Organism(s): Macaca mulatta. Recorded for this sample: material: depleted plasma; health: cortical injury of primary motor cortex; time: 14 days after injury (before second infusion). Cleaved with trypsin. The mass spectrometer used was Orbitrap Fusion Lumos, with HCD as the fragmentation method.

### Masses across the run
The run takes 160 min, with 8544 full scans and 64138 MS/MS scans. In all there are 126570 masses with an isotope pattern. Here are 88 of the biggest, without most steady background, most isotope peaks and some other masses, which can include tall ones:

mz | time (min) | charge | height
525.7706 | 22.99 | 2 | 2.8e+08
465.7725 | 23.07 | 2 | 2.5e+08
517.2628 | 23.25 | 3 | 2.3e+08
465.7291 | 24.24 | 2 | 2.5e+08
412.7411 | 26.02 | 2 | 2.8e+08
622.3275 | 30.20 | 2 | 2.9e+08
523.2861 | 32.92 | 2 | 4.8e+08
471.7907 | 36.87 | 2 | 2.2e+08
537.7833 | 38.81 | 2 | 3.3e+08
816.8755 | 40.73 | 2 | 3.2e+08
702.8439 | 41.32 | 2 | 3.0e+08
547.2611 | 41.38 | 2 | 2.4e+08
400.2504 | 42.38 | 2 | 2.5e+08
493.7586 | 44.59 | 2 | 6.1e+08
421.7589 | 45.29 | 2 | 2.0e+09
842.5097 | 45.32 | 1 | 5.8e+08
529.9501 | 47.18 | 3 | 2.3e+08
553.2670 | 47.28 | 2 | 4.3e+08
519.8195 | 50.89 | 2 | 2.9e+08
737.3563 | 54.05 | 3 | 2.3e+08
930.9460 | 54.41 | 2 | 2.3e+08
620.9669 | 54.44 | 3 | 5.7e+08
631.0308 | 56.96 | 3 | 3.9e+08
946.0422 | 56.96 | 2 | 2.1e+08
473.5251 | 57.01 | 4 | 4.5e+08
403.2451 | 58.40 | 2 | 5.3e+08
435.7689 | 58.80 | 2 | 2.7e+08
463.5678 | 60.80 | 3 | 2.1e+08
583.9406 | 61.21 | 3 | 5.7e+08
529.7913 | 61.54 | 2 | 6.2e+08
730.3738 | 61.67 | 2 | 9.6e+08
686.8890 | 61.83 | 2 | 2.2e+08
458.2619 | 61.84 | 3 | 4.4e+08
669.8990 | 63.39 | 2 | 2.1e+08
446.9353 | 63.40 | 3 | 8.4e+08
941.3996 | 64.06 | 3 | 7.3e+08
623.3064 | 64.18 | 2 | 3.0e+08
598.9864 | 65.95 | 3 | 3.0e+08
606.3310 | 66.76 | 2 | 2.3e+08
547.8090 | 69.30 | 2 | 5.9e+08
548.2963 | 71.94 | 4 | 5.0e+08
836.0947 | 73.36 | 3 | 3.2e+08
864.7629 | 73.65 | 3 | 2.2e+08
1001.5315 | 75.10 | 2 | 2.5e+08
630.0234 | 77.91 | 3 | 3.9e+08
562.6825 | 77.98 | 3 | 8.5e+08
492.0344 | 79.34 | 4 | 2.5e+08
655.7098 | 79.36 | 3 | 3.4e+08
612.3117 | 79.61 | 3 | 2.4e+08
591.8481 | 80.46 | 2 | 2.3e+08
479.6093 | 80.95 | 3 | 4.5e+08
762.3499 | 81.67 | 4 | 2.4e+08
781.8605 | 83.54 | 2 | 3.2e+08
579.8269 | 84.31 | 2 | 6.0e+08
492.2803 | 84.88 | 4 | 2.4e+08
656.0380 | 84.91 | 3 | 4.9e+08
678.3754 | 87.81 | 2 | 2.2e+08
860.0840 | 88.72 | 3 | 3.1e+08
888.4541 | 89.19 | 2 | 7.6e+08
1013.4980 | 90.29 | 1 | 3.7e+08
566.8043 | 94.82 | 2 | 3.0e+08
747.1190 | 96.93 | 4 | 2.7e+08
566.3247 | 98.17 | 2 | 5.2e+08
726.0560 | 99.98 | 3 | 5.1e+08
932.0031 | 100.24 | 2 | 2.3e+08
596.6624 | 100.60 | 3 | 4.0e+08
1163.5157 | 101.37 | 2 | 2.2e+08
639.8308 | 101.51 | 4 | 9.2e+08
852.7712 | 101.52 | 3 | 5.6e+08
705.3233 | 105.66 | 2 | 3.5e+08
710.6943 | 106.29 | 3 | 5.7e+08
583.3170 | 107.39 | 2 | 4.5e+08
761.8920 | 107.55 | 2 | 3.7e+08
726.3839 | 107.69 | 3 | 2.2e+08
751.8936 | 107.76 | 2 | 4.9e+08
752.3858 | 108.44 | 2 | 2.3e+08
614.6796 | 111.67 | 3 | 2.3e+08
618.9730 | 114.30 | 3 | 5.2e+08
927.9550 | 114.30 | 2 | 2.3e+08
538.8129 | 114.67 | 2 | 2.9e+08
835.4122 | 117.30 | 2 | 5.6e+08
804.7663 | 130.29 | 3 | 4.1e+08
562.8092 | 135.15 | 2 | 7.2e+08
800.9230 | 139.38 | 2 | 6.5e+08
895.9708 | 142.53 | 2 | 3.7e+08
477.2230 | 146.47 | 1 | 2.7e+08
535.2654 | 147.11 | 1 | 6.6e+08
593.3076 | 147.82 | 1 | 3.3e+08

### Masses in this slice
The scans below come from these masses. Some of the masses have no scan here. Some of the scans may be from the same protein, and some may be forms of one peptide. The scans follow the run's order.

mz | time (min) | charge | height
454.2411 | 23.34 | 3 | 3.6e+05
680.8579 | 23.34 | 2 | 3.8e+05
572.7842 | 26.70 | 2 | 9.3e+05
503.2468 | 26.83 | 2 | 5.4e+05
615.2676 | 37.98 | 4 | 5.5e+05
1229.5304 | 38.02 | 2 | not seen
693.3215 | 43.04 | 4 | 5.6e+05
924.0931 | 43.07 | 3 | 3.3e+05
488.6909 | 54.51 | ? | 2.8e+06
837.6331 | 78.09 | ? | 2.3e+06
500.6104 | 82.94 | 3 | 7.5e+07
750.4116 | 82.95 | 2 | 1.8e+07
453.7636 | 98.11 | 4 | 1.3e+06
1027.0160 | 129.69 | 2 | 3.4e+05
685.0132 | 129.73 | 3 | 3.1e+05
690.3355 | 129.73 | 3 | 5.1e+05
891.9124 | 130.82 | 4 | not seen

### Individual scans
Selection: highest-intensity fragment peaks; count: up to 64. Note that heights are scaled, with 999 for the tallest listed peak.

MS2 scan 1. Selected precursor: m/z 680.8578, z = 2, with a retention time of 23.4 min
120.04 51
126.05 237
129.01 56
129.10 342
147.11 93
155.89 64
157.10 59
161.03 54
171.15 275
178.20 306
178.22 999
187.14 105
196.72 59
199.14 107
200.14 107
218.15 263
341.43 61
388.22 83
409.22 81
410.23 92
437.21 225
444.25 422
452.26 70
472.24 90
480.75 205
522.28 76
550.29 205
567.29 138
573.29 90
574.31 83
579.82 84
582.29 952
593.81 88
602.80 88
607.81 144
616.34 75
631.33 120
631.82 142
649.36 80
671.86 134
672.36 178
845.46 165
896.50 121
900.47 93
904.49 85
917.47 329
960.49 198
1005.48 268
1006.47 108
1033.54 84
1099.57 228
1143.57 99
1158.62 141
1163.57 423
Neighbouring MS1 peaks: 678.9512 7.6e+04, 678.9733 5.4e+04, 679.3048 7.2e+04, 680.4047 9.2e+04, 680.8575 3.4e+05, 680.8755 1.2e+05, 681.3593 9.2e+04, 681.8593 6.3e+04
Likeliest peptide: VGAKC(cam)C(cam)KLPEAK - 99%
Fragment annotation:
| m/z | ion |
|---|---|
| 129.10 | a2 |
| 147.11 | y1 |
| 157.10 | b2 |
| 200.14 | a3 |
| 218.15 | y2 |
| 444.25 | y4 |
| 567.29 | y9^2 |
| 593.81 | y10-H2O^2 |
| 602.80 | y10^2 |
| 607.81 | b11^2 |
| 631.33 | y11^2 |
| 671.86 | prec-H2O^2 |
| 672.36 | prec-H2O^2 iso1 |
| 845.46 | y7 |
| 917.47 | b8 |
| 1005.48 | y8 |
| 1143.57 | b10 |

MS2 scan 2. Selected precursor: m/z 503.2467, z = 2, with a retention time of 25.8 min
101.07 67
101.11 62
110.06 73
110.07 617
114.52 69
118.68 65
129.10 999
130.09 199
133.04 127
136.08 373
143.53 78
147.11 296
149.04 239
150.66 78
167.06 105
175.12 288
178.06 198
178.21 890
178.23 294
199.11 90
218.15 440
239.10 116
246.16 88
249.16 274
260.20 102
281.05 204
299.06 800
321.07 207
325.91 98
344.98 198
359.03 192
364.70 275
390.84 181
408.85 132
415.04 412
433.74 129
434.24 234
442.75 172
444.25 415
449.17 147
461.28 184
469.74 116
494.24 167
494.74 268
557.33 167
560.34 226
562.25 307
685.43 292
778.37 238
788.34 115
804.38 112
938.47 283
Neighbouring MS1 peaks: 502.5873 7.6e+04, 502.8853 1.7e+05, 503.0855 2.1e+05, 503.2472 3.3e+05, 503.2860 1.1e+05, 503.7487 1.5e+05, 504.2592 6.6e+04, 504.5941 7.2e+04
Compared with scan 1, the neutral mass is about 355.22 Da lighter. Shared peaks include scan 1's y1, y2 and y4. Moved by the same mass: scan 1's b8 to 562.25 (b4 here), b10 to 788.34 (b6 here).
Likeliest peptide: C(cam)C(cam)KLPEAK - 99%
Fragment annotation:
| m/z | ion |
|---|---|
| 101.11 | K immonium |
| 129.10 | y1-H2O |
| 130.09 | y1-NH3 |
| 133.04 | a1 |
| 147.11 | y1 |
| 218.15 | y2 |
| 321.07 | b2 |
| 444.25 | y4 |
| 449.17 | b3 |
| 494.24 | prec-H2O^2 |
| 494.74 | prec-NH3^2 |
| 557.33 | y5 |
| 562.25 | b4 |
| 685.43 | y6 |
| 788.34 | b6 |

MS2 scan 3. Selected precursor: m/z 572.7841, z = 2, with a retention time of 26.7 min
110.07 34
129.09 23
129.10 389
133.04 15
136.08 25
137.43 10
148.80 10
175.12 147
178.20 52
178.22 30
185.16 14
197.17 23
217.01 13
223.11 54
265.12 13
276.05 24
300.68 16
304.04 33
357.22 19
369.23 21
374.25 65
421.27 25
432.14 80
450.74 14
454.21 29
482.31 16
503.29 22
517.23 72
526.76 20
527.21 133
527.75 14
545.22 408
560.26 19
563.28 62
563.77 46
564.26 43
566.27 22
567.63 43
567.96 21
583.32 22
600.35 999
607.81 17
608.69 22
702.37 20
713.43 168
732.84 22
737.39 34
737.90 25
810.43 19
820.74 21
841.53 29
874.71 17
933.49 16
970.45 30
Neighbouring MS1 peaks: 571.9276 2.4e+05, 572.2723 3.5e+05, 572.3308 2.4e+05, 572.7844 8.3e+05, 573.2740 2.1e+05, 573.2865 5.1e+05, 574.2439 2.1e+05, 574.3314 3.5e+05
Likeliest peptide: C(pyrocam)C(cam)KLPEAKR - 90%
Fragment annotation:
| m/z | ion |
|---|---|
| 133.04 | C(cam) immonium |
| 175.12 | y1 |
| 276.05 | a2 |
| 300.68 | y5^2 |
| 304.04 | b2 |
| 357.22 | y6^2 |
| 374.25 | y3 |
| 421.27 | y7^2 |
| 432.14 | b3 |
| 503.29 | y4 |
| 517.23 | a4 |
| 527.21 | b4-H2O |
| 545.22 | b4 |
| 583.32 | y5-NH3 |
| 600.35 | y5 |
| 713.43 | y6 |
| 841.53 | y7 |
| 970.45 | b8 |

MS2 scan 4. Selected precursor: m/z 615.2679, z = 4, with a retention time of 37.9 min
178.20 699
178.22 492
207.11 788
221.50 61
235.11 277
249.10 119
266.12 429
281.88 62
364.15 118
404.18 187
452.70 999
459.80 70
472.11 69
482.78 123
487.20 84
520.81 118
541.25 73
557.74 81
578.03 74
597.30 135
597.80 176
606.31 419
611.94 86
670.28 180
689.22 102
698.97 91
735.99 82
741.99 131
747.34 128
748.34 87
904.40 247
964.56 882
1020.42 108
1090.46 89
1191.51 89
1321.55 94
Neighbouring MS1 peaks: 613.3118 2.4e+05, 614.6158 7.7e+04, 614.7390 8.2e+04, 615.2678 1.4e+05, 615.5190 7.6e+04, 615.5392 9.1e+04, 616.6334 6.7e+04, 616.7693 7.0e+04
Likeliest peptide: AYEATLEKC(cam)C(cam)AAADPHEC(cam)YAK - 90%
Fragment annotation:
| m/z | ion |
|---|---|
| 207.11 | a2 |
| 235.11 | b2 |
| 364.15 | b3 |
| 404.18 | y6^2 |
| 452.70 | y7^2 |
| 541.25 | y4 |
| 670.28 | y5 |
| 698.97 | y18^3 |
| 741.99 | y19^3 |
| 904.40 | y7 |
| 1090.46 | y9 |

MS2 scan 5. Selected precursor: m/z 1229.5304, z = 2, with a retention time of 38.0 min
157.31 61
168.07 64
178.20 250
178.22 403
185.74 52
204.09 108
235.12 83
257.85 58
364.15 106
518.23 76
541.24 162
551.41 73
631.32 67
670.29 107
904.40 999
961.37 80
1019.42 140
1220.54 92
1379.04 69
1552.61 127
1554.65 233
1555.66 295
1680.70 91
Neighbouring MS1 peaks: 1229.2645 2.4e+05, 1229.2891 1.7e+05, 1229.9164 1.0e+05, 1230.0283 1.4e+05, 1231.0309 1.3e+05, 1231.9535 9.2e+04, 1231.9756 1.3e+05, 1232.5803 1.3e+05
The same neutral mass as scan 4, in a different charge state and at about the same time. The peaks in common include that scan's b3, y4, y5 and y7.
Likeliest peptide: AYEATLEKC(cam)C(cam)AAADPHEC(cam)YAK - 90%
Fragment annotation:
| m/z | ion |
|---|---|
| 235.12 | internal-PH |
| 364.15 | b3 |
| 518.23 | b5-H2O |
| 541.24 | y4 |
| 631.32 | b6-H2O |
| 670.29 | y5 |
| 904.40 | y7 |
| 1019.42 | y8 |
| 1220.54 | prec-H2O^2 |
| 1552.61 | y13 |
| 1554.65 | b14 |
| 1555.66 | b14 iso1 |
| 1680.70 | y14 |

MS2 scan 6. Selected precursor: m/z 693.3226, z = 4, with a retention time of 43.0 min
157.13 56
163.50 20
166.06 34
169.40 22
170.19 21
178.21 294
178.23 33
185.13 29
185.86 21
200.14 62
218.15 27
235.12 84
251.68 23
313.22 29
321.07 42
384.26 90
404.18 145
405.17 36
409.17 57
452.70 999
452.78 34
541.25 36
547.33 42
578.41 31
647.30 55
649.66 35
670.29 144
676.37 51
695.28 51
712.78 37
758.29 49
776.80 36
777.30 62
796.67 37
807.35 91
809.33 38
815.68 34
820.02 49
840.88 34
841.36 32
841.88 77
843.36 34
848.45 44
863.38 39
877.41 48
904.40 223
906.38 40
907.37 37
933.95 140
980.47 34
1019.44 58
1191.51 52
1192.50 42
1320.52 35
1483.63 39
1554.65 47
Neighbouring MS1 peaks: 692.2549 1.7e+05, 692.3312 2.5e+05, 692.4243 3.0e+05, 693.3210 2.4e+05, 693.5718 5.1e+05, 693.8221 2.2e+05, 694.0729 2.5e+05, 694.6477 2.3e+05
Relative to scan 5, this peptide measures about 312.22 Da heavier. Recurring here: scan 5's y4, y5, y7 and y8. Moved by the same mass: scan 5's b3 to 676.37 (b6 here).
Likeliest peptide: LAKAYEATLEKC(cam)C(cam)AAADPHEC(cam)YAK - 99%
Fragment annotation:
| m/z | ion |
|---|---|
| 157.13 | a2 |
| 185.13 | b2 |
| 200.14 | y2-H2O |
| 218.15 | y2 |
| 313.22 | b3 |
| 321.07 | internal-C(cam)C(cam) |
| 384.26 | b4 |
| 404.18 | y6^2 |
| 452.70 | y7^2 |
| 541.25 | y4 |
| 547.33 | b5 |
| 670.29 | y5 |
| 676.37 | b6 |
| 758.29 | internal-PHEC(cam)YA |
| 776.80 | y13^2 |
| 777.30 | y13^2 iso1 |
| 807.35 | y6 |
| 820.02 | y21^3 |
| 848.45 | b8 |
| 904.40 | y7 |
| 933.95 | b17^2 |
| 1019.44 | y8 |

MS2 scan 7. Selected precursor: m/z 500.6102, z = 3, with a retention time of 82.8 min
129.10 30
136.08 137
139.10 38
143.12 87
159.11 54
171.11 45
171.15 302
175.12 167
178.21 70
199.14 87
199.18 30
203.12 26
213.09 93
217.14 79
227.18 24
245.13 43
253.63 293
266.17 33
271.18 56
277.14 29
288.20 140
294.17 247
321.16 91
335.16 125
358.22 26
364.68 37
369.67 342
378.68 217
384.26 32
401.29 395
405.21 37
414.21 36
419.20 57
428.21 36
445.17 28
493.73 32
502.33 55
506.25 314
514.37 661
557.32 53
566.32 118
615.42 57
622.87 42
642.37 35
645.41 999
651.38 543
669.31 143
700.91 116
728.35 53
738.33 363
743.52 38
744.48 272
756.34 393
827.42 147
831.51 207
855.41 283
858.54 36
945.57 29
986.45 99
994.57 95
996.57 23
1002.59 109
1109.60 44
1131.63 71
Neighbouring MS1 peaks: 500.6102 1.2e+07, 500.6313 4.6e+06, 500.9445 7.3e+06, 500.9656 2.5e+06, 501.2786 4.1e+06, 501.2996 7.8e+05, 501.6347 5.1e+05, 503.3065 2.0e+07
Likeliest peptide: RHPDYSVMLLLR - 99%
Fragment annotation:
| m/z | ion |
|---|---|
| 136.08 | Y immonium |
| 175.12 | y1 |
| 199.18 | internal-LL-CO |
| 213.09 | internal-PD |
| 217.14 | internal-ML-CO |
| 227.18 | internal-LL |
| 245.13 | internal-ML |
| 253.63 | b4^2 |
| 266.17 | a2 |
| 271.18 | y2-NH3 |
| 277.14 | b2-NH3 |
| 288.20 | y2 |
| 294.17 | b2 |
| 335.16 | b5^2 |
| 358.22 | internal-MLL |
| 369.67 | b6-H2O^2 |
| 378.68 | b6^2 |
| 384.26 | y3-NH3 |
| 401.29 | y3 |
| 419.20 | b7-H2O^2 |
| 428.21 | b7^2 |
| 493.73 | b8^2 |
| 506.25 | b4 |
| 514.37 | y4 |
| 645.41 | y5 |
| 669.31 | b5 |
| 728.35 | a6 |
| 738.33 | b6-H2O |
| 744.48 | y6 |
| 756.34 | b6 |
| 827.42 | a7 |
| 831.51 | y7 |
| 855.41 | b7 |
| 986.45 | b8 |
| 994.57 | y8 |
| 1109.60 | y9 |

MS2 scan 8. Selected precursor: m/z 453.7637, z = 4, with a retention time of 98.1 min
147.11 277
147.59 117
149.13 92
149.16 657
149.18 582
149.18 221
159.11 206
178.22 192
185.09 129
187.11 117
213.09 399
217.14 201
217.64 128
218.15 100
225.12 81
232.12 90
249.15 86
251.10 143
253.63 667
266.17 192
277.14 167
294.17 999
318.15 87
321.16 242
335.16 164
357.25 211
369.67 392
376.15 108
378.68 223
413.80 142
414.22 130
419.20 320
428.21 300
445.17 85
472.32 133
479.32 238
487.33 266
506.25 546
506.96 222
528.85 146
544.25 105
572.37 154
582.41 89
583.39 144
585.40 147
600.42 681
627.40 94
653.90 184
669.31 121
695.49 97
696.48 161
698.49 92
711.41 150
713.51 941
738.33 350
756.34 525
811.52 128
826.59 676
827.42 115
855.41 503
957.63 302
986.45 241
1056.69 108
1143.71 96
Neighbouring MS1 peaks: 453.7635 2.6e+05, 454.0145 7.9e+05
Compared with scan 7, this peptide measures about 312.22 Da heavier. Recurring here: that scan's b4^2, b5, b5^2, b6, b6^2, b7, b7^2 and b8. Moved by the same mass: that scan's y1 to 487.33 (y4 here), y2 to 600.42 (y5 here), y3 to 713.51 (y6 here), y4 to 826.59 (y7 here), y5 to 957.63 (y8 here).
Likeliest peptide: RHPDYSVMLLLRLAK - 99%
Fragment annotation:
| m/z | ion |
|---|---|
| 147.11 | y1 |
| 147.59 | b2^2 |
| 185.09 | internal-PD-CO |
| 187.11 | b3-H2O^2 |
| 213.09 | internal-PD |
| 218.15 | y2 |
| 251.10 | internal-YS |
| 253.63 | b4^2 |
| 266.17 | a2 |
| 277.14 | b2-NH3 |
| 294.17 | b2 |
| 318.15 | internal-SVM |
| 335.16 | b5^2 |
| 357.25 | y6^2 |
| 369.67 | b6-H2O^2 |
| 376.15 | internal-PDY |
| 378.68 | b6^2 |
| 413.80 | y7^2 |
| 419.20 | b7-H2O^2 |
| 428.21 | b7^2 |
| 479.32 | y8^2 |
| 487.33 | y4 |
| 506.25 | b4 |
| 506.96 | y13^3 |
| 528.85 | y9^2 |
| 572.37 | y10^2 |
| 583.39 | y5-NH3 |
| 600.42 | y5 |
| 653.90 | y11^2 |
| 669.31 | b5 |
| 696.48 | y6-NH3 |
| 711.41 | y12^2 |
| 713.51 | y6 |
| 738.33 | b6-H2O |
| 756.34 | b6 |
| 826.59 | y7 |
| 855.41 | b7 |
| 957.63 | y8 |
| 986.45 | b8 |
| 1056.69 | y9 |

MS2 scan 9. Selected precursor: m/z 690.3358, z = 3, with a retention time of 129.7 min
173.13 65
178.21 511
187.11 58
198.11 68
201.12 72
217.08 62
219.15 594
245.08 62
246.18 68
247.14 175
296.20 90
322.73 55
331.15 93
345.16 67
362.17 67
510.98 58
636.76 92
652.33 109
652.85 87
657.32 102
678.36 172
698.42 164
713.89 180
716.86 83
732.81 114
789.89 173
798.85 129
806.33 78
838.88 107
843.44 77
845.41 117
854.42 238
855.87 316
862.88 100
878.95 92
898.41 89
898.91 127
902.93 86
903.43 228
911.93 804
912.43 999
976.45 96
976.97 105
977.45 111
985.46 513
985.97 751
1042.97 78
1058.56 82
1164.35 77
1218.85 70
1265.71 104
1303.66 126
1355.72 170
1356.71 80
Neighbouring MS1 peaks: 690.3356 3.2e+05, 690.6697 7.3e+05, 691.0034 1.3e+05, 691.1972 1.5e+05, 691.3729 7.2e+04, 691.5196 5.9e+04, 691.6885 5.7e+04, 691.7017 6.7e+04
Likeliest peptide: VFDEFQPLVEEPQNLVK with a calcium ion in place of two protons (+37.947 Da); the site is not settled - 40%
Fragment annotation:
| m/z | ion |
|---|---|
| 219.15 | a2 |
| 246.18 | y2 |
| 247.14 | b2 |
| 362.17 | b3 |
| 652.33 | y11^2 |
| 698.42 | y6 |
| 845.41 | y14-H2O^2 |
| 854.42 | y14^2 |
| 902.93 | y15-H2O^2 |
| 903.43 | y15-NH3^2 |
| 911.93 | y15^2 |
| 912.43 | y15^2 iso1 |
| 976.45 | y8-H2O |
| 977.45 | y8-H2O iso1 |
| 985.46 | y16^2 |
| 985.97 | y16^2 iso1 |
| 1303.66 | y11 |

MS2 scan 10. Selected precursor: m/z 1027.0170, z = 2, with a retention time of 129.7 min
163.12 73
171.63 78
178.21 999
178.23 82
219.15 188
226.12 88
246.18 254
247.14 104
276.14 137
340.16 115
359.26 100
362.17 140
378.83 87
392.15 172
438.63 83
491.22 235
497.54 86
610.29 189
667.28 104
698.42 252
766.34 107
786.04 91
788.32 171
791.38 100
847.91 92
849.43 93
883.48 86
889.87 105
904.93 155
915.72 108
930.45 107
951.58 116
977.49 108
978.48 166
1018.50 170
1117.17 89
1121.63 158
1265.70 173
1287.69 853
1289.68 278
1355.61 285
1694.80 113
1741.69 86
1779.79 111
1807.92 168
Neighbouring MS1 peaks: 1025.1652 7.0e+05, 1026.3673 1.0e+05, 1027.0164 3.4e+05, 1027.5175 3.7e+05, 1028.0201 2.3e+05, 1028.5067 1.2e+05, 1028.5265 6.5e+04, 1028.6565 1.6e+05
Likeliest peptide: VFDEFQPLVEEPQNLVK plus a sodium ion in place of a proton (+21.982 Da), site not determined - 90%
Fragment annotation:
| m/z | ion |
|---|---|
| 219.15 | a2 |
| 246.18 | y2 |
| 247.14 | b2 |
| 340.16 | internal-PQN |
| 359.26 | y3 |
| 362.17 | b3 |
| 392.15 | internal-FDE |
| 491.22 | b4 |
| 698.42 | y6 |
| 766.34 | b6 |
| 849.43 | y7 |
| 977.49 | y16^2 |
| 978.48 | y8 |
| 1018.50 | prec-NH3^2 |
| 1287.69 | y11 |
| 1355.61 | b11 |

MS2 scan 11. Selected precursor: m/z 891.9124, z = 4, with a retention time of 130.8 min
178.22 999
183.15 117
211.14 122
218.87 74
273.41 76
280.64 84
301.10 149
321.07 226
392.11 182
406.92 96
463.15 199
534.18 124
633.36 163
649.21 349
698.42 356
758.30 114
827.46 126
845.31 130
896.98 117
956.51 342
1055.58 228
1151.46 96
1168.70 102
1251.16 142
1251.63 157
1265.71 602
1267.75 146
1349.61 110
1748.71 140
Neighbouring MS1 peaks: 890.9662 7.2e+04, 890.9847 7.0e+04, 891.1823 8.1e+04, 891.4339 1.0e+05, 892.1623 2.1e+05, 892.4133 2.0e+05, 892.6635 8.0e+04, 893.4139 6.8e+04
Likeliest peptide: C(cam)C(cam)AAADPHEC(cam)YAKVFDEFQPLVEEPQNLVK - 90%
Fragment annotation:
| m/z | ion |
|---|---|
| 183.15 | internal-PL-CO |
| 211.14 | internal-PL |
| 321.07 | b2 |
| 392.11 | b3 |
| 463.15 | b4 |
| 534.18 | b5 |
| 633.36 | y11^2 |
| 649.21 | b6 |
| 698.42 | y6 |
| 758.30 | internal-PHEC(cam)YA |
| 827.46 | y7 |
| 956.51 | y8 |
| 1055.58 | y9 |
| 1265.71 | y11 |

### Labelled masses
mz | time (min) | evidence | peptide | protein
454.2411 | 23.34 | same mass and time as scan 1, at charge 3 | VGAKC(cam)C(cam)KLPEAK | ALB
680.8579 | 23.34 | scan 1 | VGAKC(cam)C(cam)KLPEAK | ALB
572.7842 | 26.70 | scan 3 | C(pyrocam)C(cam)KLPEAKR | ALB
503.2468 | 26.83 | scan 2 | C(cam)C(cam)KLPEAK | ALB
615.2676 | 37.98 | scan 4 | AYEATLEKC(cam)C(cam)AAADPHEC(cam)YAK | ALB
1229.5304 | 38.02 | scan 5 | AYEATLEKC(cam)C(cam)AAADPHEC(cam)YAK | ALB
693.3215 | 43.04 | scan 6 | LAKAYEATLEKC(cam)C(cam)AAADPHEC(cam)YAK | ALB
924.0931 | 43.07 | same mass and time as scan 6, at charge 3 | LAKAYEATLEKC(cam)C(cam)AAADPHEC(cam)YAK | ALB
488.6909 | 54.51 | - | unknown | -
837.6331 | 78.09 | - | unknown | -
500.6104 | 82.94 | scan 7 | RHPDYSVMLLLR | ALB
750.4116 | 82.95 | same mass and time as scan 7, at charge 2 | RHPDYSVMLLLR | ALB
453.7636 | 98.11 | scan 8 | RHPDYSVMLLLRLAK | ALB
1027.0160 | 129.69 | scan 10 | VFDEFQPLVEEPQNLVK with a sodium ion in place of a proton (+21.982 Da) (unlocalised) | ALB
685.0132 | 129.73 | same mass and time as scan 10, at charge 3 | VFDEFQPLVEEPQNLVK with a sodium ion in place of a proton (+21.982 Da) (unlocalised) | ALB
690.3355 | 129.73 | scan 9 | VFDEFQPLVEEPQNLVK, carrying a calcium ion in place of two protons (+37.947 Da) at an undetermined site (only a guess) | ALB, if the peptide is right
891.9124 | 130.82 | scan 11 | C(cam)C(cam)AAADPHEC(cam)YAKVFDEFQPLVEEPQNLVK | ALB

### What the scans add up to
- Scans 1, 2, 3, 4, 5, 6, 7, 8, 10 and 11: 9 peptides of Albumin (ALB, Q28522). These scans cover residues 353-405 and 449-461 of its 600 residues. Scan 9 may belong here too.